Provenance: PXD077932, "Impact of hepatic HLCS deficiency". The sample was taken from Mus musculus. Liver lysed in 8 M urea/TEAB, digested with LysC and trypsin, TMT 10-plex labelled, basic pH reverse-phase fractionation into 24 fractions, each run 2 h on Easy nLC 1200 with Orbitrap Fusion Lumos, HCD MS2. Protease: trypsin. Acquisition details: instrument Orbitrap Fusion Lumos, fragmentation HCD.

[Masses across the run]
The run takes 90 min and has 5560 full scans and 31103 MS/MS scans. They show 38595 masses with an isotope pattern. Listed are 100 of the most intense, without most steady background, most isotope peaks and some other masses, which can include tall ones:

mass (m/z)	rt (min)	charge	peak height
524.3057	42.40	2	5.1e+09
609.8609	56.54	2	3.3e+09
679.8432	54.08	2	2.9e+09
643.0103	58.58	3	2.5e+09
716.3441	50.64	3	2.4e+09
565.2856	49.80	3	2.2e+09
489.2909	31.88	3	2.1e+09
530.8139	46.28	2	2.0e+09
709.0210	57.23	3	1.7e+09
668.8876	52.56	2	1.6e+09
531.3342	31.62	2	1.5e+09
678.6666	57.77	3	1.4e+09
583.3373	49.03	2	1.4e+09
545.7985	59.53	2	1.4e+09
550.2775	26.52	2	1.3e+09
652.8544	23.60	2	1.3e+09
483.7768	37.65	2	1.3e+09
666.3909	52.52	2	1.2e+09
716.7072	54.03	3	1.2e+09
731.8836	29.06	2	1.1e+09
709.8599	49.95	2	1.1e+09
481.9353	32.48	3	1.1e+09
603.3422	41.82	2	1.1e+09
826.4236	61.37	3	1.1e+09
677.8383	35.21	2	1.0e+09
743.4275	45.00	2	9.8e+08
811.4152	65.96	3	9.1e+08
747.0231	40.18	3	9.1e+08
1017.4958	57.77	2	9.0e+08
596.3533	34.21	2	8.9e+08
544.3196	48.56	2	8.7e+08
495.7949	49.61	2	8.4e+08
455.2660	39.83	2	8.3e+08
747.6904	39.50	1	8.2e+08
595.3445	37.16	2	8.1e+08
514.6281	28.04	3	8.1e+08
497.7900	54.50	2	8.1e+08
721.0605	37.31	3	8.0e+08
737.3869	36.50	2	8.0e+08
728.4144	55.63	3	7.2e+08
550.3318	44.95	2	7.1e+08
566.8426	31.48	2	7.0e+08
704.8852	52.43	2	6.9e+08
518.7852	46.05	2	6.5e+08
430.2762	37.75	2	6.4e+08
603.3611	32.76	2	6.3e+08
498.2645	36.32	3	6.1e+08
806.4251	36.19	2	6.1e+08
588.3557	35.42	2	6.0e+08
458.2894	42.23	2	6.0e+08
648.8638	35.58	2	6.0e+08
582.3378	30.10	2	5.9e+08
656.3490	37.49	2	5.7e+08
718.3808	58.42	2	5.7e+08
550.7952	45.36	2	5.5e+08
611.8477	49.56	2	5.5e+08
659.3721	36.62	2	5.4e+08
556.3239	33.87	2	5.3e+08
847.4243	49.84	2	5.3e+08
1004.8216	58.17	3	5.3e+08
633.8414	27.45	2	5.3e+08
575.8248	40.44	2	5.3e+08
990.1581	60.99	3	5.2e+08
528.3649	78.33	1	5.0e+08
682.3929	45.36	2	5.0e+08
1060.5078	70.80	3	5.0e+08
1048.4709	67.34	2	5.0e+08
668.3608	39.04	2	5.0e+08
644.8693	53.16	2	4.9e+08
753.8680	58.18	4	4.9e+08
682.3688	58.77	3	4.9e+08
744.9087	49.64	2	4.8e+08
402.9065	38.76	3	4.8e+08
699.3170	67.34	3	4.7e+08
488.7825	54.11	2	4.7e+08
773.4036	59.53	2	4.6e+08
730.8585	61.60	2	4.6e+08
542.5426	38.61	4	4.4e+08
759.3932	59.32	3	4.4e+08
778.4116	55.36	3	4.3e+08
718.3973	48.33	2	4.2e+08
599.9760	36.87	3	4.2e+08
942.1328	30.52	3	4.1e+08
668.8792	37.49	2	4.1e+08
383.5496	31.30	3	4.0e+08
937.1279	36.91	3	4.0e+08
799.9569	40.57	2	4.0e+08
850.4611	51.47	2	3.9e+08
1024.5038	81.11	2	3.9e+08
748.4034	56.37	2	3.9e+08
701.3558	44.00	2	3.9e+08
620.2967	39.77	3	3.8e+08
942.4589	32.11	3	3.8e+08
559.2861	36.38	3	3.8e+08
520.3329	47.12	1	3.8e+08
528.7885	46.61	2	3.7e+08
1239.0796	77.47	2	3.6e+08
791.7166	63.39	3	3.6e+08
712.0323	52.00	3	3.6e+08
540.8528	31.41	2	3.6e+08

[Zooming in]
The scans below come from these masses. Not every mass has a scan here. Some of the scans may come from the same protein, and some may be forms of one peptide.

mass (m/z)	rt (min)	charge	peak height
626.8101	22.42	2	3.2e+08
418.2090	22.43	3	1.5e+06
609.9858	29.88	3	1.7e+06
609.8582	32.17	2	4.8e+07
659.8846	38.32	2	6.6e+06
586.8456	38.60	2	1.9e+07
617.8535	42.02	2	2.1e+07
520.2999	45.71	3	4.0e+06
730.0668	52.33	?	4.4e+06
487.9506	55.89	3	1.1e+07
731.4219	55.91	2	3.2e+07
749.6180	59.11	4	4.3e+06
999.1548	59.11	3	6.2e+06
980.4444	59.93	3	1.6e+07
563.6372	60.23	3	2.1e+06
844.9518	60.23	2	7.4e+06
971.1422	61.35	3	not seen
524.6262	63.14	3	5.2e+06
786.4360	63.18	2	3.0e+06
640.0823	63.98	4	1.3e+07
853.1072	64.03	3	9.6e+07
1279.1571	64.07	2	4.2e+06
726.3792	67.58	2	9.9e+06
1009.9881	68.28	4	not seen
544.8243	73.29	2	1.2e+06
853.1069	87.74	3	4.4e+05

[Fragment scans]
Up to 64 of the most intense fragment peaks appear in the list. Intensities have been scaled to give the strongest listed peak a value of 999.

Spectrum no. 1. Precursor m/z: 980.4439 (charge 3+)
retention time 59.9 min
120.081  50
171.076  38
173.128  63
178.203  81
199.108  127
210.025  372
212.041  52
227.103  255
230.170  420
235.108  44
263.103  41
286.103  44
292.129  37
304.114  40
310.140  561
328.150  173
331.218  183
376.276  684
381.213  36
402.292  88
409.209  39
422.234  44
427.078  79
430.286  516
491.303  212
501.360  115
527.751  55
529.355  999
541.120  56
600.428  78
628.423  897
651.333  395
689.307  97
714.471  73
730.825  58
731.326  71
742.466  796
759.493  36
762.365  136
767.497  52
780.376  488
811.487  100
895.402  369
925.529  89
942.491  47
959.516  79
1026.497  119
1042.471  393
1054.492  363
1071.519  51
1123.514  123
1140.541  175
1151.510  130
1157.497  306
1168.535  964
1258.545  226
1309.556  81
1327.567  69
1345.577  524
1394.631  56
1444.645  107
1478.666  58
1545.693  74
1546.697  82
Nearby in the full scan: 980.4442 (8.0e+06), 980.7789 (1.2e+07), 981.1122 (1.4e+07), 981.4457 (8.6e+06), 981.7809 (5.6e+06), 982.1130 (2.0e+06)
Assignments: 1168.535 (y(10)); 199.108 (b(2)); 328.150 (b(3)); 1151.510 (y(10)-NH3); 310.140 (b(3)-H2O)
Proposed sequence: TPEGRASPALGSGHHDGSGDSLEM[Oxidation]SSLDR [long shot]; alternatively [TMT6plex]-FC[Carbamidomethyl]LSEC[Carbamidomethyl]MC[Carbamidomethyl]C[Carbamidomethyl]ILLSDPRC[Carbamidomethyl]FWR [long shot]

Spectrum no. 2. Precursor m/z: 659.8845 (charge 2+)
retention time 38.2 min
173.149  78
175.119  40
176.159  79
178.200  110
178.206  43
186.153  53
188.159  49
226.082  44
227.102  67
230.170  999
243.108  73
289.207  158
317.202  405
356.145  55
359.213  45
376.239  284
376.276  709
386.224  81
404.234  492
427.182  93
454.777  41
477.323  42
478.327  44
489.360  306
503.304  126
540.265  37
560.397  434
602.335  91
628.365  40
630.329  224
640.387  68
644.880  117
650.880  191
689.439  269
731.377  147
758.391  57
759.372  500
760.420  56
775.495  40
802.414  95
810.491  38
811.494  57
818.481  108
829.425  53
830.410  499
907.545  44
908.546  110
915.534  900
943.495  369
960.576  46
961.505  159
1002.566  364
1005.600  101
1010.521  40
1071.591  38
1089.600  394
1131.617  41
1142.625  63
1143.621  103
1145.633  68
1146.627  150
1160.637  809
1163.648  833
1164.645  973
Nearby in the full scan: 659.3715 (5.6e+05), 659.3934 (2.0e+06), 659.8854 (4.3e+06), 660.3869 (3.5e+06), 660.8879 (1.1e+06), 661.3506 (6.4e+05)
Assignments: 376.276 (y(1)); 489.360 (y(2)); 560.397 (y(3)); 689.439 (y(4)); 818.481 (y(5)); 915.534 (y(6)); 1002.566 (y(7)); 317.202 (b(1)); 404.234 (b(2)); 630.329 (b(4)); 759.372 (b(5)); 830.410 (b(6)); 943.495 (b(7)); 386.224 (b(2)-H2O); 289.207 (a(1)); 376.239 (a(2)); 602.335 (a(4)); 731.377 (a(5)); 802.414 (a(6)); 650.880 (precursor-H2O(2+)); 227.102 (internal-PE); 356.145 (internal-PEE); 427.182 (internal-PEEA); 540.265 (internal-PEEAL); 230.170 (intact tag)
Proposed sequence: [TMT6plex]-SSPEEALK[TMT6plex] [near certain]

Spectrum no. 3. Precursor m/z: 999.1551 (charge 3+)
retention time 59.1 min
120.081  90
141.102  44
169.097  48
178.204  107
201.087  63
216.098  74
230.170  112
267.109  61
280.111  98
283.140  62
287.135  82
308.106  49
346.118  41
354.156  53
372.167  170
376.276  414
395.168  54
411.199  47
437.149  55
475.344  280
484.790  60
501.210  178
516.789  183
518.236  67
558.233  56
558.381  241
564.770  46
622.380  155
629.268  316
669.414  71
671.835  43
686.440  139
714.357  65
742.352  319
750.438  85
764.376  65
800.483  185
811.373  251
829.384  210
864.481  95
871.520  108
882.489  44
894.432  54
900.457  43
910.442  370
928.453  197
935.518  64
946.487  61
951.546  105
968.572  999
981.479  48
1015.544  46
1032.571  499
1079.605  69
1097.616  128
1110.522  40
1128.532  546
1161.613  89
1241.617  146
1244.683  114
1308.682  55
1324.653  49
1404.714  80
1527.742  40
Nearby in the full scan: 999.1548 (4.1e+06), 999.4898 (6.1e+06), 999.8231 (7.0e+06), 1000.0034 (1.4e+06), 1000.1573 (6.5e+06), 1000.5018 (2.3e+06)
Assignments: 376.276 (y(1)); 475.344 (y(2)); 622.380 (y(3)); 750.438 (y(4)); 864.481 (y(5)); 935.518 (y(6)); 1032.571 (y(7)); 516.789 (y(7)(2+)); 1161.613 (y(8)); 1308.682 (y(9)); 372.167 (b(3)); 501.210 (b(4)); 629.268 (b(5)); 742.352 (b(6)); 829.384 (b(7)); 928.453 (b(8)); 1128.532 (b(10)); 564.770 (b(10)(2+)); 1241.617 (b(11)); 671.835 (b(12)(2+)); 1527.742 (b(14)); 764.376 (b(14)(2+)); 558.381 (y(3)-CH4SO); 686.440 (y(4)-CH4SO); 800.483 (y(5)-CH4SO); 871.520 (y(6)-CH4SO); 968.572 (y(7)-CH4SO); 1015.544 (y(7)-NH3); 484.790 (y(7)-CH4SO(2+)); 1097.616 (y(8)-CH4SO); 1244.683 (y(9)-CH4SO); 1404.714 (y(10)-CH4SO); 354.156 (b(3)-H2O); 811.373 (b(7)-H2O); 910.442 (b(8)-H2O); 981.479 (b(9)-H2O); 1110.522 (b(10)-H2O); 1324.653 (b(12)-H2O); 714.357 (a(6)); 900.457 (a(8)); 141.102 (internal-PA-CO); 169.097 (internal-PA); 201.087 (internal-AE); 216.098 (internal-TN); 267.109 (internal-HE); 280.111 (internal-C[Carbamidomethyl]F-CO); 283.140 (internal-PAN); 287.135 (internal-TNA); 308.106 (internal-C[Carbamidomethyl]F); 346.118 (internal-NAC[Carbamidomethyl]); 395.168 (internal-HEQ); 411.199 (internal-PANQ); 437.149 (internal-C[Carbamidomethyl]FE); 558.233 (internal-YHEQ); 120.081 (immonium F); 230.170 (intact tag)
Proposed sequence: AYHEQLSVAEITNAC[Carbamidomethyl]FEPANQM[Oxidation]VK[TMT6plex] [near certain]

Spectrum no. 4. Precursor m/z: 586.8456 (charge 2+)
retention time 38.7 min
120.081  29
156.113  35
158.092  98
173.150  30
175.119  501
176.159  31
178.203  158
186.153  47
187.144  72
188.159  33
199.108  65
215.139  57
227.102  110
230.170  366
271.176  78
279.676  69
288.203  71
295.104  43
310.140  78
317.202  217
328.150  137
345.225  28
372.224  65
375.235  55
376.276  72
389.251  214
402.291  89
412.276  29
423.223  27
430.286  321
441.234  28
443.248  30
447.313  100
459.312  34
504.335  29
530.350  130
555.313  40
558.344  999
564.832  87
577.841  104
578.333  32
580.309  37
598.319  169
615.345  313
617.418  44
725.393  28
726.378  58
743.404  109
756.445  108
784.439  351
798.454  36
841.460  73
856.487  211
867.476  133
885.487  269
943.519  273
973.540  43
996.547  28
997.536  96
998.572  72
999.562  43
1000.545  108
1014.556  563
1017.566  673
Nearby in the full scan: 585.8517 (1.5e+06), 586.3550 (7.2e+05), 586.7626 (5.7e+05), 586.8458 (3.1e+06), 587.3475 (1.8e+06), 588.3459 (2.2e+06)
Assignments: 175.119 (y(1)); 288.203 (y(2)); 389.251 (y(3)); 615.345 (y(5)); 743.404 (y(6)); 856.487 (y(7)); 317.202 (b(1)); 430.286 (b(2)); 558.344 (b(3)); 784.439 (b(5)); 885.487 (b(6)); 998.572 (b(7)); 158.092 (y(1)-NH3); 271.176 (y(2)-NH3); 372.224 (y(3)-NH3); 598.319 (y(5)-NH3); 725.393 (y(6)-H2O); 726.378 (y(6)-NH3); 412.276 (b(2)-H2O); 867.476 (b(6)-H2O); 402.291 (a(2)); 530.350 (a(3)); 756.445 (a(5)); 577.841 (precursor-H2O(2+)); 578.333 (precursor-NH3(2+)); 187.144 (internal-TL-CO); 199.108 (internal-PE-CO); 215.139 (internal-TL); 227.102 (internal-PE); 310.140 (internal-PET-H2O); 328.150 (internal-PET); 441.234 (internal-PETL); 230.170 (intact tag)
Proposed sequence: [TMT6plex]-SLQPETLR [near certain]

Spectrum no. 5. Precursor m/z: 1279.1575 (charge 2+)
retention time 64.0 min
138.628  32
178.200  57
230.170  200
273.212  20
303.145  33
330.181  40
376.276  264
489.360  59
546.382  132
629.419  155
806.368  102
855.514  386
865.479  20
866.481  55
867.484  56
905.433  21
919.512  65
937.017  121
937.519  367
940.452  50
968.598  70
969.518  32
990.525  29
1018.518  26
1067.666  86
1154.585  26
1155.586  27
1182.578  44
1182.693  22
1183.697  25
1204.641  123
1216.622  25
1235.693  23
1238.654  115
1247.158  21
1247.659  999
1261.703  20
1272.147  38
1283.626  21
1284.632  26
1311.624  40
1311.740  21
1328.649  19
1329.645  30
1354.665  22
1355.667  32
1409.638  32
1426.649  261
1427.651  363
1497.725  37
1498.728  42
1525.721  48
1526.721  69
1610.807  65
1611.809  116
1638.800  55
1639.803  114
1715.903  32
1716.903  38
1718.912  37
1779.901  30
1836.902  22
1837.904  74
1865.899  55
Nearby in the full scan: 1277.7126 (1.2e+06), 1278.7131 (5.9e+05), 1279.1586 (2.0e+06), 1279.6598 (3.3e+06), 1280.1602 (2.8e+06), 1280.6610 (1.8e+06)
Assignments: 376.276 (y(1)); 489.360 (y(2)); 546.382 (y(3)); 919.512 (y(6)); 940.452 (b(8)); 1182.578 (b(10)); 1311.624 (b(11)); 1426.649 (b(12)); 1525.721 (b(13)); 1638.800 (b(14)); 629.419 (y(4)-CH4SO); 855.514 (y(6)-CH4SO); 968.598 (y(7)-CH4SO); 1067.666 (y(8)-CH4SO); 1182.693 (y(9)-CH4SO); 1311.740 (y(10)-CH4SO); 330.181 (b(3)-H2O); 1154.585 (a(10)); 1283.626 (a(11)); 1497.725 (a(13)); 1610.807 (a(14)); 1247.158 (precursor-CH4SO(2+)); 230.170 (intact tag); 1155.586 (a(10) 13C); 1183.697 (y(9)-CH4SO 13C); 1284.632 (a(11) 13C); 1427.651 (b(12) 13C); 1498.728 (a(13) 13C); 1526.721 (b(13) 13C); 1611.809 (a(14) 13C)
Proposed sequence: FSIASDYRLEEDVLPEM[Oxidation]GIK[TMT6plex] [very likely]

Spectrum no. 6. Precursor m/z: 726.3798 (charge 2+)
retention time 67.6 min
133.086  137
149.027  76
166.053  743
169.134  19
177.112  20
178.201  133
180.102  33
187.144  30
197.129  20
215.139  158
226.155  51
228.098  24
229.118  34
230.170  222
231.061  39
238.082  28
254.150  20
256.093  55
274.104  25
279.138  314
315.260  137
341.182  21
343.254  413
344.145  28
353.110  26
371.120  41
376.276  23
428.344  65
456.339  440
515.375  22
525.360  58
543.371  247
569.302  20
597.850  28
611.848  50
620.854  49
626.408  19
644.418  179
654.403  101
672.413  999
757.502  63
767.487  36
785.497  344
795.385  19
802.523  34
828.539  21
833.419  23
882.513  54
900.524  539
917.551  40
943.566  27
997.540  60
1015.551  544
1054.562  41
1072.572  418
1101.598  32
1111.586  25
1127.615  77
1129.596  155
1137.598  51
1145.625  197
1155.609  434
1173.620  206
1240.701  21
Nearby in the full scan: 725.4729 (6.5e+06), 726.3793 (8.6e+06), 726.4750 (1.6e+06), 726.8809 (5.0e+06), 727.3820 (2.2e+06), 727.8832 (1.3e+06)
Assignments: 166.053 (y(1)); 279.138 (y(2)); 343.254 (b(1)); 456.339 (b(2)); 543.371 (b(3)); 672.413 (b(4)); 785.497 (b(5)); 900.524 (b(6)); 1015.551 (b(7)); 1072.572 (b(8)); 1173.620 (b(9)); 215.139 (y(2)-CH4SO); 525.360 (b(3)-H2O); 654.403 (b(4)-H2O); 767.487 (b(5)-H2O); 882.513 (b(6)-H2O); 997.540 (b(7)-H2O); 1054.562 (b(8)-H2O); 1155.609 (b(9)-H2O); 315.260 (a(1)); 428.344 (a(2)); 515.375 (a(3)); 644.418 (a(4)); 757.502 (a(5)); 1145.625 (a(9)); 229.118 (internal-LD); 231.061 (internal-DD); 256.093 (internal-DGT-H2O); 274.104 (internal-DGT); 344.145 (internal-LDD); 230.170 (intact tag)
Proposed sequence: [TMT6plex]-LISELDDGTLM[Oxidation] [near certain]

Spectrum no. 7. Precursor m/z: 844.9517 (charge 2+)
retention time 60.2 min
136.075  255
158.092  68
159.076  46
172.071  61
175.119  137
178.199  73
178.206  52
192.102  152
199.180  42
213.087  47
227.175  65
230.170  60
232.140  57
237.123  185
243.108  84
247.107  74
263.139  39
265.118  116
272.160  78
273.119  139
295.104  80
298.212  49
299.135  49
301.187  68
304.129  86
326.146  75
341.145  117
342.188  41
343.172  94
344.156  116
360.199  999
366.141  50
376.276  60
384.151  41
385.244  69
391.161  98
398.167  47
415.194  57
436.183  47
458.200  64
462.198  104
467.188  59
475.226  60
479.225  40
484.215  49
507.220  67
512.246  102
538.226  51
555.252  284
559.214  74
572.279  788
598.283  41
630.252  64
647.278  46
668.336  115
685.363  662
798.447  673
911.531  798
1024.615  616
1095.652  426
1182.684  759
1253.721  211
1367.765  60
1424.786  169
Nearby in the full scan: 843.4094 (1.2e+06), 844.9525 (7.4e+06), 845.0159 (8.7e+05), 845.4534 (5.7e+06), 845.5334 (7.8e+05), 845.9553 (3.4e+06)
Assignments: 175.119 (y(1)); 232.140 (y(2)); 360.199 (y(3)); 475.226 (y(4)); 572.279 (y(5)); 685.363 (y(6)); 798.447 (y(7)); 911.531 (y(8)); 1024.615 (y(9)); 1095.652 (y(10)); 1182.684 (y(11)); 1253.721 (y(12)); 1367.765 (y(13)); 1424.786 (y(14)); 265.118 (b(2)); 436.183 (b(4)); 507.220 (b(5)); 158.092 (y(1)-NH3); 342.188 (y(3)-H2O); 343.172 (y(3)-NH3); 458.200 (y(4)-NH3); 555.252 (y(5)-NH3); 668.336 (y(6)-NH3); 247.107 (b(2)-H2O); 304.129 (b(3)-H2O); 647.278 (b(7)-H2O); 237.123 (a(2)); 479.225 (a(5)); 159.076 (internal-TG); 172.071 (internal-GN); 199.180 (internal-LL-CO); 213.087 (internal-PD); 227.175 (internal-LL); 243.108 (internal-GNA); 272.160 (internal-SAL); 273.119 (internal-TGN); 298.212 (internal-ALL); 341.145 (internal-PDQ); 344.156 (internal-TGNA); 385.244 (internal-SALL); 398.167 (internal-PDQG); 136.075 (immonium Y)
Proposed sequence: YTGNASALLILPDQGR [near certain]

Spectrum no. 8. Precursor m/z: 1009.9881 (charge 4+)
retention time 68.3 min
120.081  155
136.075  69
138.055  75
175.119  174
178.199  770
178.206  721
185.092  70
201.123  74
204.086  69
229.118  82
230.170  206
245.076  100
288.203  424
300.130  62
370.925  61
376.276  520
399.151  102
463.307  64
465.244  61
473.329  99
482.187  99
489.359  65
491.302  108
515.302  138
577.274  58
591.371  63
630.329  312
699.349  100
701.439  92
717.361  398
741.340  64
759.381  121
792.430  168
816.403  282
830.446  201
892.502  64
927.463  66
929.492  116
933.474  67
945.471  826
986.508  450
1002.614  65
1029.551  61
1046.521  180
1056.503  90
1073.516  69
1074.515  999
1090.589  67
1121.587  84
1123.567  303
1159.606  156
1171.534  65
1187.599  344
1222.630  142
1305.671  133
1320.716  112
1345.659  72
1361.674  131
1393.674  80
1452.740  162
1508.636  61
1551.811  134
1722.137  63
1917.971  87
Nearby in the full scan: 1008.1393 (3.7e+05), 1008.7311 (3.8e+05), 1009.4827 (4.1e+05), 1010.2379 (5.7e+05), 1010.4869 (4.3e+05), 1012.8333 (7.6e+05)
Assignments: 175.119 (y(1)); 288.203 (y(2)); 759.381 (y(6)); 816.403 (y(7)); 929.492 (y(8)); 465.244 (y(8)(2+)); 986.508 (y(9)); 1123.567 (y(10)); 1222.630 (y(11)); 933.474 (y(16)(2+)); 515.302 (b(3)); 630.329 (b(4)); 717.361 (b(5)); 830.446 (b(6)); 945.471 (b(7)); 1074.515 (b(8)); 1187.599 (b(9)); 1305.671 (y(12)-CH4SO); 1452.740 (y(13)-CH4SO); 1551.811 (y(14)-CH4SO); 699.349 (b(5)-H2O); 927.463 (b(7)-H2O); 1056.503 (b(8)-H2O); 1046.521 (a(8)); 1159.606 (a(9)); 201.123 (internal-SL); 229.118 (internal-ID); 245.076 (internal-DE); 399.151 (internal-PDGE); 577.274 (internal-PQVDH); 120.081 (immonium F); 230.170 (intact tag)
Proposed sequence: [TMT6plex]-GIDDSLDEIPDGEM[Oxidation]PQVDHLVFM[Oxidation]VHGIGPVC[Carbamidomethyl]DLR [very likely]

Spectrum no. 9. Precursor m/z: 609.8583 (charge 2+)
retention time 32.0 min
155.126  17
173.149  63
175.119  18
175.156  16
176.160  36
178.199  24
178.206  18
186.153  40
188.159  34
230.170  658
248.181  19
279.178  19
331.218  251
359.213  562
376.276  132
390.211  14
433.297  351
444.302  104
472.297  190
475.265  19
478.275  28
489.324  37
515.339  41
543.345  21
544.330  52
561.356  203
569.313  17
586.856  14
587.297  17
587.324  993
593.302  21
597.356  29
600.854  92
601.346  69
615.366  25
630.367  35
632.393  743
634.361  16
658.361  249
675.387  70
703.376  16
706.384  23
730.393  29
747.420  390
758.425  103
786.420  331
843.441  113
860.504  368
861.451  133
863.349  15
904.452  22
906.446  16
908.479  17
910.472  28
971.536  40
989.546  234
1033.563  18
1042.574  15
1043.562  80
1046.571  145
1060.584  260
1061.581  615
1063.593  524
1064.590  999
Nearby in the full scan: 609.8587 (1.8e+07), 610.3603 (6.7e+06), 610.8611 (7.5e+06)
Assignments: 376.276 (y(1)); 433.297 (y(2)); 561.356 (y(3)); 632.393 (y(4)); 747.420 (y(5)); 860.504 (y(6)); 359.213 (b(1)); 472.297 (b(2)); 587.324 (b(3)); 658.361 (b(4)); 786.420 (b(5)); 843.441 (b(6)); 543.345 (y(3)-H2O); 544.330 (y(3)-NH3); 615.366 (y(4)-NH3); 730.393 (y(5)-NH3); 569.313 (b(3)-H2O); 331.218 (a(1)); 444.302 (a(2)); 630.367 (a(4)); 758.425 (a(5)); 600.854 (precursor-H2O(2+)); 601.346 (precursor-NH3(2+)); 230.170 (intact tag)
Proposed sequence: [TMT6plex]-EIDAQGK[TMT6plex] [near certain]

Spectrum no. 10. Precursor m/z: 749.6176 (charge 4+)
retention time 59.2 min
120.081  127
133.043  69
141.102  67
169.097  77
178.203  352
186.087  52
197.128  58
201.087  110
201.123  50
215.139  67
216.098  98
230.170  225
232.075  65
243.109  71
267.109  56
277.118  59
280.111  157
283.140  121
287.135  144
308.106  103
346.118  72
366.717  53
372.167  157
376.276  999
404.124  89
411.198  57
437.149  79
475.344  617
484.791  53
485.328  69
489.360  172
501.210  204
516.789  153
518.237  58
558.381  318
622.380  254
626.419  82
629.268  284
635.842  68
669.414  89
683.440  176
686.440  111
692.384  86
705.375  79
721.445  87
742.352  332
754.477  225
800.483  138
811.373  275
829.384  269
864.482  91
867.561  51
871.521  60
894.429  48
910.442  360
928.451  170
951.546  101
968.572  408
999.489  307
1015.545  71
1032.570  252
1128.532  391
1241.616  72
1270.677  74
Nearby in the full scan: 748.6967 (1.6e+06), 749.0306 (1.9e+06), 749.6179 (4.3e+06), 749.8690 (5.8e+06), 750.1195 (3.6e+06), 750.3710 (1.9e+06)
Same neutral mass as scan 3, in a different charge state and at about the same time. Shared peaks include scan 3's b(10), b(11), y(1), y(2), y(3), y(5), y(7) and y(7)(2+).
Assignments: 376.276 (y(1)); 475.344 (y(2)); 622.380 (y(3)); 864.482 (y(5)); 1032.570 (y(7)); 516.789 (y(7)(2+)); 372.167 (b(3)); 501.210 (b(4)); 629.268 (b(5)); 742.352 (b(6)); 829.384 (b(7)); 928.451 (b(8)); 999.489 (b(9)); 1128.532 (b(10)); 1241.616 (b(11)); 558.381 (y(3)-CH4SO); 686.440 (y(4)-CH4SO); 800.483 (y(5)-CH4SO); 871.521 (y(6)-CH4SO); 968.572 (y(7)-CH4SO); 1015.545 (y(7)-NH3); 484.791 (y(7)-CH4SO(2+)); 811.373 (b(7)-H2O); 910.442 (b(8)-H2O); 141.102 (internal-PA-CO); 169.097 (internal-PA); 186.087 (internal-NA); 197.128 (internal-IT-H2O); 201.087 (internal-AE); 201.123 (internal-LS); 215.139 (internal-IT); 216.098 (internal-TN); 232.075 (internal-AC[Carbamidomethyl]); 243.109 (internal-NQ); 267.109 (internal-HE); 277.118 (internal-FE); 280.111 (internal-C[Carbamidomethyl]F-CO); 283.140 (internal-PAN); 287.135 (internal-TNA); 308.106 (internal-C[Carbamidomethyl]F); 346.118 (internal-NAC[Carbamidomethyl]); 411.198 (internal-PANQ); 437.149 (internal-C[Carbamidomethyl]FE); 120.081 (immonium F); 133.043 (immonium C(cam)); 230.170 (intact tag)
Proposed sequence: AYHEQLSVAEITNAC[Carbamidomethyl]FEPANQM[Oxidation]VK[TMT6plex] [near certain]

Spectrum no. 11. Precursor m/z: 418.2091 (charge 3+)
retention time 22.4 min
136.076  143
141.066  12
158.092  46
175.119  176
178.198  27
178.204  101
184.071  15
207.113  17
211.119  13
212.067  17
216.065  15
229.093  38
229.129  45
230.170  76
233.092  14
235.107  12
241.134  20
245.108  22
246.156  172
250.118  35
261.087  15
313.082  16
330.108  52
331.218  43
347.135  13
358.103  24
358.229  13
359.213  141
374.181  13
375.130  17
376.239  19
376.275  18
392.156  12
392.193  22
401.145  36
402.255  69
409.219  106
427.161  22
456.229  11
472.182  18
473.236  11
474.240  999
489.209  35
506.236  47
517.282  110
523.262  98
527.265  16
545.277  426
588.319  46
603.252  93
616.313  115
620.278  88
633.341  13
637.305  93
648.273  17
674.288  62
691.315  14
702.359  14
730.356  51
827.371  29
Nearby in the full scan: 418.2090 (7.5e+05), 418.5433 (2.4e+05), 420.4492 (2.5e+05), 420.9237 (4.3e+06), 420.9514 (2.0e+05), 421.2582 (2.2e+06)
Assignments: 175.119 (y(1)); 246.156 (y(2)); 409.219 (y(3)); 523.262 (y(4)); 637.305 (y(5)); 359.213 (b(1)); 474.240 (b(2)); 545.277 (b(3)); 616.313 (b(4)); 730.356 (b(5)); 158.092 (y(1)-NH3); 229.129 (y(2)-NH3); 392.193 (y(3)-NH3); 506.236 (y(4)-NH3); 620.278 (y(5)-NH3); 691.315 (y(6)-NH3); 456.229 (b(2)-H2O); 527.265 (b(3)-H2O); 827.371 (b(6)-NH3); 331.218 (a(1)); 517.282 (a(3)); 588.319 (a(4)); 702.359 (a(5)); 207.113 (internal-YA-CO); 229.093 (internal-NN); 235.107 (internal-YA); 392.156 (internal-NNY); 136.076 (immonium Y); 230.170 (intact tag)
Proposed sequence: [TMT6plex]-EDAANNYAR [near certain]

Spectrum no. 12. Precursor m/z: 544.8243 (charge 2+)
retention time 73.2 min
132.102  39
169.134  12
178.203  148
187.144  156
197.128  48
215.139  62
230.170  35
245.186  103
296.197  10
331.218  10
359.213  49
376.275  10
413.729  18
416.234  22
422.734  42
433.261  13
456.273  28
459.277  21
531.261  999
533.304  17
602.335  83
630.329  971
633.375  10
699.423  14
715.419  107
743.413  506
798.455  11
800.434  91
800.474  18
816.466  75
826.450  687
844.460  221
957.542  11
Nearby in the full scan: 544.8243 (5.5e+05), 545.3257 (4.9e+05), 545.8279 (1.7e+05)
Assignments: 132.102 (y(1)); 245.186 (y(2)); 359.213 (b(1)); 416.234 (b(2)); 531.261 (b(3)); 630.329 (b(4)); 743.413 (b(5)); 844.460 (b(6)); 957.542 (b(7)); 826.450 (b(6)-H2O); 331.218 (a(1)); 602.335 (a(4)); 715.419 (a(5)); 816.466 (a(6)); 187.144 (internal-LT-CO); 197.128 (internal-LT-H2O); 215.139 (internal-LT); 230.170 (intact tag)
Proposed sequence: [TMT6plex]-EGDVLTLL [near certain]

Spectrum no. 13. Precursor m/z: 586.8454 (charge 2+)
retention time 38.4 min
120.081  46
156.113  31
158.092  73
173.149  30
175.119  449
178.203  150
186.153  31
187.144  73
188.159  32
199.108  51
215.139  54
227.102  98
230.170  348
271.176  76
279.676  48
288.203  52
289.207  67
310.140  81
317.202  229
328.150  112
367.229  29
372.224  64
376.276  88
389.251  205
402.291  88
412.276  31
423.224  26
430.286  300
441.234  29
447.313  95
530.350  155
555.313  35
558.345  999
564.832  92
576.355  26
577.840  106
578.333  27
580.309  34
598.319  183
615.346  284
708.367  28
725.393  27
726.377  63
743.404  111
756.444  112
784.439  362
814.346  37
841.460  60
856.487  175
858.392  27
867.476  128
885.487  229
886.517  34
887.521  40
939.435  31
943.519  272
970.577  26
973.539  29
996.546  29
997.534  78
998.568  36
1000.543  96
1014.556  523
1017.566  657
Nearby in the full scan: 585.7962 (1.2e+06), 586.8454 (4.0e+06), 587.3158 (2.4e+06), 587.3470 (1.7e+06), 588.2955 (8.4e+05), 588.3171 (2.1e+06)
The same precursor as scan 4 and at about the same time. The peaks in common include scan 4's b(6), b(7), y(1), y(2), y(3), y(5), y(6) and y(7).
Assignments: 175.119 (y(1)); 288.203 (y(2)); 389.251 (y(3)); 615.346 (y(5)); 743.404 (y(6)); 856.487 (y(7)); 317.202 (b(1)); 430.286 (b(2)); 558.345 (b(3)); 784.439 (b(5)); 885.487 (b(6)); 998.568 (b(7)); 158.092 (y(1)-NH3); 271.176 (y(2)-NH3); 372.224 (y(3)-NH3); 598.319 (y(5)-NH3); 725.393 (y(6)-H2O); 726.377 (y(6)-NH3); 412.276 (b(2)-H2O); 867.476 (b(6)-H2O); 289.207 (a(1)); 402.291 (a(2)); 530.350 (a(3)); 756.444 (a(5)); 970.577 (a(7)); 577.840 (precursor-H2O(2+)); 578.333 (precursor-NH3(2+)); 187.144 (internal-TL-CO); 199.108 (internal-PE-CO); 215.139 (internal-TL); 227.102 (internal-PE); 310.140 (internal-PET-H2O); 328.150 (internal-PET); 441.234 (internal-PETL); 230.170 (intact tag)
Proposed sequence: [TMT6plex]-SLQPETLR [near certain]

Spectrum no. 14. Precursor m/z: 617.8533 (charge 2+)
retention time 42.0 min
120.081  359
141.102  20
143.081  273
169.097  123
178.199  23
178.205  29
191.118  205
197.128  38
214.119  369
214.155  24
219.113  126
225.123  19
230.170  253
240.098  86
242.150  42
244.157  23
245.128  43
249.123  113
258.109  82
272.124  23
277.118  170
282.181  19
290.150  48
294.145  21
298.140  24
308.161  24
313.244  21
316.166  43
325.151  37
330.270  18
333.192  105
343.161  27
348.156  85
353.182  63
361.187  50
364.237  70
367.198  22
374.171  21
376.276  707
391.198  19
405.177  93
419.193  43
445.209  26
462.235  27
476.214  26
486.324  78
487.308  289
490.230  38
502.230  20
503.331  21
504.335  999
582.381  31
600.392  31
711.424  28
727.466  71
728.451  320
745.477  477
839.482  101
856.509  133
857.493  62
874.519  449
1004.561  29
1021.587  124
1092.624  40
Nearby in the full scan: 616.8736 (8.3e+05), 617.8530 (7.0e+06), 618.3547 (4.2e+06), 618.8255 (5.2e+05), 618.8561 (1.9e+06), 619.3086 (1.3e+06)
Assignments: 376.276 (y(1)); 504.335 (y(2)); 745.477 (y(4)); 874.519 (y(5)); 1021.587 (y(6)); 1092.624 (y(7)); 143.081 (b(2)); 214.119 (b(3)); 361.187 (b(4)); 490.230 (b(5)); 486.324 (y(2)-H2O); 487.308 (y(2)-NH3); 600.392 (y(3)-NH3); 727.466 (y(4)-H2O); 728.451 (y(4)-NH3); 856.509 (y(5)-H2O); 857.493 (y(5)-NH3); 1004.561 (y(6)-NH3); 333.192 (a(4)); 462.235 (a(5)); 191.118 (internal-AF-CO); 214.155 (internal-QL-CO); 219.113 (internal-AF); 240.098 (internal-EQ-H2O); 242.150 (internal-QL); 249.123 (internal-FE-CO); 258.109 (internal-EQ); 277.118 (internal-FE); 290.150 (internal-AAF); 348.156 (internal-AFE); 405.177 (internal-FEQ); 419.193 (internal-AAFE); 476.214 (internal-AFEQ); 120.081 (immonium F); 230.170 (intact tag)
Proposed sequence: AAAFEQLQK[TMT6plex] [near certain]

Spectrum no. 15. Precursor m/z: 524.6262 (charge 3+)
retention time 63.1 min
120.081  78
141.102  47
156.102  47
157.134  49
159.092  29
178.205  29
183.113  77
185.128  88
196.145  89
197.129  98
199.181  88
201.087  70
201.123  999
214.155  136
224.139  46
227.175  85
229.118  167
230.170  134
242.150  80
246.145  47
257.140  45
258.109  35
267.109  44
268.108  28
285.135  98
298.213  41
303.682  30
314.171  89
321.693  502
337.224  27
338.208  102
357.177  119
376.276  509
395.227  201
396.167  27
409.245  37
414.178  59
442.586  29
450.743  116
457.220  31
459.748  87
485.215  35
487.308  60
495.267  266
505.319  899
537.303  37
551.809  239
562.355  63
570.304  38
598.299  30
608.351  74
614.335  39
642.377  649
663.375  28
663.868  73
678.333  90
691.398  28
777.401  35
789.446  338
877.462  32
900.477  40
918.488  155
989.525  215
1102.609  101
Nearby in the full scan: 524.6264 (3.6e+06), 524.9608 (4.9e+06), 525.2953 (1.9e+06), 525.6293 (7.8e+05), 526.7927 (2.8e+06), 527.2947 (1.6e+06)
Assignments: 376.276 (y(1)); 505.319 (y(2)); 642.377 (y(3)); 321.693 (y(3)(2+)); 789.446 (y(4)); 395.227 (y(4)(2+)); 918.488 (y(5)); 459.748 (y(5)(2+)); 989.525 (y(6)); 495.267 (y(6)(2+)); 1102.609 (y(7)); 551.809 (y(7)(2+)); 608.351 (y(8)(2+)); 229.118 (b(2)); 357.177 (b(3)); 487.308 (y(2)-H2O); 900.477 (y(5)-H2O); 450.743 (y(5)-H2O(2+)); 663.375 (y(9)-H2O(2+)); 663.868 (y(9)-NH3(2+)); 201.123 (a(2)); 157.134 (internal-LA-CO); 185.128 (internal-LA); 199.181 (internal-IL-CO); 201.087 (internal-AE); 214.155 (internal-LQ-CO); 227.175 (internal-IL); 242.150 (internal-LQ); 257.140 (internal-FH-CO); 267.109 (internal-HE); 285.135 (internal-FH); 298.213 (internal-ILA); 314.171 (internal-LAE); 396.167 (internal-EFH-H2O); 414.178 (internal-EFH); 485.215 (internal-AEFH); 120.081 (immonium F); 230.170 (intact tag)
Proposed sequence: DLQILAEFHEK[TMT6plex] [near certain]

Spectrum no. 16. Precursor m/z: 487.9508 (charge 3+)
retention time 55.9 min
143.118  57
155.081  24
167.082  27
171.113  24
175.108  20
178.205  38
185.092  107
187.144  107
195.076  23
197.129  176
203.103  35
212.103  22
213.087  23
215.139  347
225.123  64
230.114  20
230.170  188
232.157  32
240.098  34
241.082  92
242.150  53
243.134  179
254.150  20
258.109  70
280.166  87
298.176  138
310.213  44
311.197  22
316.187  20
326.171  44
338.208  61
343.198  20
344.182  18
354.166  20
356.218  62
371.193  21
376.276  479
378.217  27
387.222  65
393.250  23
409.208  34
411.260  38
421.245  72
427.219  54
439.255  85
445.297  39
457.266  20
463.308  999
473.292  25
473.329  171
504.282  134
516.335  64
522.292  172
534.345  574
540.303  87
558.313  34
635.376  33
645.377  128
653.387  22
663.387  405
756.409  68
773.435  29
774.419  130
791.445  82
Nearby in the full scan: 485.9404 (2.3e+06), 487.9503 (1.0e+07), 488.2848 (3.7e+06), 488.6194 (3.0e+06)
Assignments: 376.276 (y(1)); 463.308 (y(2)); 232.157 (y(2)(2+)); 534.345 (y(3)); 663.387 (y(4)); 791.445 (y(5)); 243.134 (b(2)); 356.218 (b(3)); 457.266 (b(4)); 558.313 (b(5)); 445.297 (y(2)-H2O); 516.335 (y(3)-H2O); 645.377 (y(4)-H2O); 773.435 (y(5)-H2O); 774.419 (y(5)-NH3); 387.222 (y(5)-H2O(2+)); 225.123 (b(2)-H2O); 338.208 (b(3)-H2O); 439.255 (b(4)-H2O); 540.303 (b(5)-H2O); 653.387 (b(6)-H2O); 215.139 (a(2)); 175.108 (internal-TT-CO); 185.092 (internal-TT-H2O); 203.103 (internal-TT); 230.114 (internal-QE-CO); 240.098 (internal-QE-H2O); 242.150 (internal-LQ); 258.109 (internal-QE); 298.176 (internal-LTT-H2O); 316.187 (internal-LTT); 343.198 (internal-TLQ); 371.193 (internal-LQE); 230.170 (intact tag)
Proposed sequence: ELLTTLQEASK[TMT6plex] [near certain]

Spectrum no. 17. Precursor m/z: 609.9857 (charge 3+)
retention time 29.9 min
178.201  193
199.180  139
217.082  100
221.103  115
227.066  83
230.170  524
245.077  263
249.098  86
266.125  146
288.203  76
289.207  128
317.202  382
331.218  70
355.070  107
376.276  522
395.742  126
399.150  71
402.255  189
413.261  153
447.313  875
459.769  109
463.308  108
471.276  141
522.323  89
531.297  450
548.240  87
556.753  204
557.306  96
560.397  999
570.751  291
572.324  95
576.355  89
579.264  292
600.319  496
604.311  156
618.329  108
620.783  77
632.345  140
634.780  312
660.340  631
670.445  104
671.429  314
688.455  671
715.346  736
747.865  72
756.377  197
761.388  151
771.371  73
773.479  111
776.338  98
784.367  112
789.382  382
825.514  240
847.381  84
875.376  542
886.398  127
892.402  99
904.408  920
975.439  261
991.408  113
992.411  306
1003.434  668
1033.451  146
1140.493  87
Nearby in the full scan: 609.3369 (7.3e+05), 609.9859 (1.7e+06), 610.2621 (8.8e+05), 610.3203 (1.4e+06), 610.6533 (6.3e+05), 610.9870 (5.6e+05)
Assignments: 376.276 (y(1)); 447.313 (y(2)); 560.397 (y(3)); 688.455 (y(4)); 825.514 (y(5)); 413.261 (y(5)(2+)); 557.306 (y(7)(2+)); 756.377 (y(11)(2+)); 317.202 (b(1)); 471.276 (b(3)); 600.319 (b(4)); 715.346 (b(5)); 875.376 (b(6)); 1003.434 (b(7)); 1140.493 (b(8)); 570.751 (b(8)(2+)); 634.780 (b(9)(2+)); 670.445 (y(4)-H2O); 671.429 (y(4)-NH3); 747.865 (y(11)-NH3(2+)); 289.207 (a(1)); 572.324 (a(4)); 847.381 (a(6)); 975.439 (a(7)); 604.311 (precursor-NH3(3+)); 217.082 (internal-EN[Deamidated]-CO); 227.066 (internal-EN[Deamidated]-H2O); 245.077 (internal-EN[Deamidated]); 266.125 (internal-QH); 399.150 (internal-PGEN[Deamidated]); 230.170 (intact tag)
Proposed sequence: [TMT6plex]-SPGEN[Deamidated]C[Carbamidomethyl]QHQLAK[TMT6plex] [near certain]

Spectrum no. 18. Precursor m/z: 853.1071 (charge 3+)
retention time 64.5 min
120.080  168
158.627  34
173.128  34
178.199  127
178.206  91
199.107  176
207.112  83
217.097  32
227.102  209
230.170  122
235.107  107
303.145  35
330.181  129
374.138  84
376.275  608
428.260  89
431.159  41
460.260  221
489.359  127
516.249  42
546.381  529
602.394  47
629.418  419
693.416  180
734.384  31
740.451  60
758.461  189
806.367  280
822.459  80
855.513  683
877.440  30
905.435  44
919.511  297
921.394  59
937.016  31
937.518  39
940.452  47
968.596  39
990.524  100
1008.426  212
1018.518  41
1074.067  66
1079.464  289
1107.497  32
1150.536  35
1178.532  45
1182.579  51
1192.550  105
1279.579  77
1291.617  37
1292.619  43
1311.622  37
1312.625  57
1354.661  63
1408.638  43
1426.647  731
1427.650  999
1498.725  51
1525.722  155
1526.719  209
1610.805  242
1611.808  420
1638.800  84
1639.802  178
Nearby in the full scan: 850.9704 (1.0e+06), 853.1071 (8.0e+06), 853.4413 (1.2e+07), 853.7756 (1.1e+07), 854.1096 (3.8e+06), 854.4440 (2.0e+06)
Same neutral mass as scan 5, in a different charge state. Recurring here: that scan's b(11), b(12), b(13), b(14), y(1), y(2), y(3) and y(6).
Assignments: 376.275 (y(1)); 489.359 (y(2)); 546.381 (y(3)); 693.416 (y(4)); 822.459 (y(5)); 919.511 (y(6)); 460.260 (y(6)(2+)); 235.107 (b(2)); 940.452 (b(8)); 1182.579 (b(10)); 1311.622 (b(11)); 1426.647 (b(12)); 1525.722 (b(13)); 1638.800 (b(14)); 629.418 (y(4)-CH4SO); 758.461 (y(5)-CH4SO); 855.513 (y(6)-CH4SO); 428.260 (y(6)-CH4SO(2+)); 968.596 (y(7)-CH4SO); 217.097 (b(2)-H2O); 330.181 (b(3)-H2O); 1408.638 (b(12)-H2O); 207.112 (a(2)); 1610.805 (a(14)); 374.138 (internal-PEM[Oxidation]); 431.159 (internal-PEM[Oxidation]G); 120.080 (immonium F); 230.170 (intact tag); 1312.625 (b(11) 13C); 1427.650 (b(12) 13C); 1526.719 (b(13) 13C); 1611.808 (a(14) 13C)
Proposed sequence: FSIASDYRLEEDVLPEM[Oxidation]GIK[TMT6plex] [near certain]

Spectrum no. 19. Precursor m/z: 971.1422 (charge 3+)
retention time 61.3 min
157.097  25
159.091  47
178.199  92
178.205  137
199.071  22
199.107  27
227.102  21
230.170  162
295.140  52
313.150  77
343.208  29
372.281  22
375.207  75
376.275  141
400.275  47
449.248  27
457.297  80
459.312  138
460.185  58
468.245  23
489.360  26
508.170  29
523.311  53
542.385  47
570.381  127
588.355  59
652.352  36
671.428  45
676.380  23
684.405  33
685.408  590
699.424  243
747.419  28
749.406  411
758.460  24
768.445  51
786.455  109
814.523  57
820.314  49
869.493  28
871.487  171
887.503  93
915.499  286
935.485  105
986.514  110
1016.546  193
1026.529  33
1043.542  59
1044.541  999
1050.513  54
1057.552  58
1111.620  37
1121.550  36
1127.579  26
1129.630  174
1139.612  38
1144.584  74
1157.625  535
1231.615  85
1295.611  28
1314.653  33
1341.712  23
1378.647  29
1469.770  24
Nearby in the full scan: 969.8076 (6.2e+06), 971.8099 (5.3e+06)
Assignments: 376.275 (y(1)); 523.311 (y(2)); 652.352 (y(3)); 749.406 (y(4)); 375.207 (y(4)(2+)); 935.485 (y(5)); 468.245 (y(5)(2+)); 1050.513 (y(6)); 1121.550 (y(7)); 1295.611 (y(9)); 400.275 (b(2)); 457.297 (b(3)); 570.381 (b(4)); 699.424 (b(5)); 786.455 (b(6)); 915.499 (b(7)); 1044.541 (b(8)); 1157.625 (b(9)); 1341.712 (b(11)); 1469.770 (b(12)); 459.312 (y(2)-CH4SO); 588.355 (y(3)-CH4SO); 685.408 (y(4)-CH4SO); 343.208 (y(4)-CH4SO(2+)); 871.487 (y(5)-CH4SO); 986.514 (y(6)-CH4SO); 1057.552 (y(7)-CH4SO); 1144.584 (y(8)-CH4SO); 1231.615 (y(9)-CH4SO); 1378.647 (y(10)-CH4SO); 768.445 (b(6)-H2O); 1026.529 (b(8)-H2O); 1139.612 (b(9)-H2O); 372.281 (a(2)); 542.385 (a(4)); 671.428 (a(5)); 758.460 (a(6)); 887.503 (a(7)); 1016.546 (a(8)); 1129.630 (a(9)); 199.107 (internal-PE-CO); 227.102 (internal-PE); 295.140 (internal-PSQ-H2O); 313.150 (internal-PSQ); 460.185 (internal-PSQM[Oxidation]); 159.091 (immonium W); 230.170 (intact tag)
Proposed sequence: [TMT6plex]-GLGLESEELPSQM[Oxidation]SSADWPEM[Oxidation]K[TMT6plex] [near certain]

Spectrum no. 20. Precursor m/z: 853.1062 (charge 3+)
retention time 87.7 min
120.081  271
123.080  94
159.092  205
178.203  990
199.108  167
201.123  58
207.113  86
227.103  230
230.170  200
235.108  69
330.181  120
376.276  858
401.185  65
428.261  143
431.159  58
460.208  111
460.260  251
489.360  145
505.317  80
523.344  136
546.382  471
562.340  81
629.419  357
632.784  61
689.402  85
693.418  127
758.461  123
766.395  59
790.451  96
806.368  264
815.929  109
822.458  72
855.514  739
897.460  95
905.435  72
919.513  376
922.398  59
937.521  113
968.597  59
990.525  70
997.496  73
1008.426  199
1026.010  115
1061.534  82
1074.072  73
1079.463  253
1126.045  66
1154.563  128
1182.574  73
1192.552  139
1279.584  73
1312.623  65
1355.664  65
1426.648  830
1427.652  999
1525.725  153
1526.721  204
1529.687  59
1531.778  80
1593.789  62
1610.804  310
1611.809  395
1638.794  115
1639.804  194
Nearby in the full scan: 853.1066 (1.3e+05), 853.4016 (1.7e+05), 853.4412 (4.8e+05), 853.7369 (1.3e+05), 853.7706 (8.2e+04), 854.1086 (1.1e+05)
The same precursor as scan 18, but 23 min later. The peaks in common include scan 18's b(14), y(1), y(2), y(3), y(4), y(5), y(6) and y(6)(2+).
Assignments: 376.276 (y(1)); 489.360 (y(2)); 546.382 (y(3)); 693.418 (y(4)); 822.458 (y(5)); 919.513 (y(6)); 460.260 (y(6)(2+)); 235.108 (b(2)); 1182.574 (b(10)); 1426.648 (b(12)); 1525.725 (b(13)); 1638.794 (b(14)); 629.419 (y(4)-CH4SO); 758.461 (y(5)-CH4SO); 855.514 (y(6)-CH4SO); 428.261 (y(6)-CH4SO(2+)); 968.597 (y(7)-CH4SO); 1061.534 (y(16)-NH3(2+)); 330.181 (b(3)-H2O); 207.113 (a(2)); 1610.804 (a(14)); 431.159 (internal-PEM[Oxidation]G); 120.081 (immonium F); 230.170 (intact tag); 1427.652 (b(12) 13C); 1526.721 (b(13) 13C); 1611.809 (a(14) 13C); 1639.804 (b(14) 13C)
Proposed sequence: FSIASDYRLEEDVLPEM[Oxidation]GIK[TMT6plex] [near certain]

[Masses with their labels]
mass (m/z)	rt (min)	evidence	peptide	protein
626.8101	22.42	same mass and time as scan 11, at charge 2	[TMT6plex]-EDAANNYAR	Tuba1a (or a close relative)
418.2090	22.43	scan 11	[TMT6plex]-EDAANNYAR	Tuba1a (or a close relative)
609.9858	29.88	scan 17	[TMT6plex]-SPGEN[Deamidated]C[Carbamidomethyl]QHQLAK[TMT6plex]	Ttc38
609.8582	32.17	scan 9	[TMT6plex]-EIDAQGK[TMT6plex]	Tomm70
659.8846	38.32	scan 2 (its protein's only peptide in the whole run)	[TMT6plex]-SSPEEALK[TMT6plex]	Ciapin1 (rests on one peptide)
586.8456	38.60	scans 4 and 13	[TMT6plex]-SLQPETLR	Serpina3k (or a close relative)
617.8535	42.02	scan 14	AAAFEQLQK[TMT6plex]	Tomm70
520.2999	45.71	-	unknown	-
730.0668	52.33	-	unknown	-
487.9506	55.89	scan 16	ELLTTLQEASK[TMT6plex]	Ttc38
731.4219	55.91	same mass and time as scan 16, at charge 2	ELLTTLQEASK[TMT6plex]	Ttc38
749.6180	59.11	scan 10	AYHEQLSVAEITNAC[Carbamidomethyl]FEPANQM[Oxidation]VK[TMT6plex]	Tuba1a (or a close relative)
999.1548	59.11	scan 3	AYHEQLSVAEITNAC[Carbamidomethyl]FEPANQM[Oxidation]VK[TMT6plex]	Tuba1a (or a close relative)
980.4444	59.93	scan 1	TPEGRASPALGSGHHDGSGDSLEM[Oxidation]SSLDR (only a guess)	Tomm70, if the peptide is right
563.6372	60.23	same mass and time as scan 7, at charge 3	YTGNASALLILPDQGR	Serpina3k
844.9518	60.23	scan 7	YTGNASALLILPDQGR	Serpina3k
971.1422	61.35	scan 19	[TMT6plex]-GLGLESEELPSQM[Oxidation]SSADWPEM[Oxidation]K[TMT6plex]	Amacr
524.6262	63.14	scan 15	DLQILAEFHEK[TMT6plex]	Serpina3k (or a close relative)
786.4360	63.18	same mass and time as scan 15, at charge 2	DLQILAEFHEK[TMT6plex]	Serpina3k (or a close relative)
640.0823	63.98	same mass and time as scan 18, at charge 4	FSIASDYRLEEDVLPEM[Oxidation]GIK[TMT6plex]	Serpina3k
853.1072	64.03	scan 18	FSIASDYRLEEDVLPEM[Oxidation]GIK[TMT6plex]	Serpina3k
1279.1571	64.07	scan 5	FSIASDYRLEEDVLPEM[Oxidation]GIK[TMT6plex]	Serpina3k
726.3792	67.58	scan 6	[TMT6plex]-LISELDDGTLM[Oxidation]	Serpina3k
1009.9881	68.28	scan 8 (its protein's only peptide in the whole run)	[TMT6plex]-GIDDSLDEIPDGEM[Oxidation]PQVDHLVFM[Oxidation]VHGIGPVC[Carbamidomethyl]DLR	Sec23ip (rests on one peptide)
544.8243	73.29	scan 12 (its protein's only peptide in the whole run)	[TMT6plex]-EGDVLTLL	Rps28 (or a close relative) (rests on one peptide)
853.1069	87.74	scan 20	FSIASDYRLEEDVLPEM[Oxidation]GIK[TMT6plex]	Serpina3k

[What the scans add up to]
- Scans 3, 10 and 11: 2 peptides of Tubulin alpha-1A chain (Tuba1a, P68369). These scans cover residues 97-105 and 281-304 of its 451 residues. Each could also come from a close relative.
- Scans 4, 5, 6, 7, 13, 15, 18 and 20: 5 peptides of Serine (or cysteine) peptidase inhibitor, clade A, member 3K (Serpina3k, A0A0R4J0I1). These scans cover residues 145-155, 194-204, 267-282, 289-296 and 315-334 of its 418 residues. 2 of the peptides could also come from a close relative.
- Scans 9 and 14: 2 peptides of Mitochondrial import receptor subunit TOM70 (Tomm70, Q9CZW5). These scans cover residues 163-171 and 323-329 of its 611 residues. Scan 1 may belong here too.
- Scans 16 and 17: 2 peptides of Tetratricopeptide repeat protein 38 (Ttc38, A3KMP2). These scans cover residues 347-369 of its 465 residues.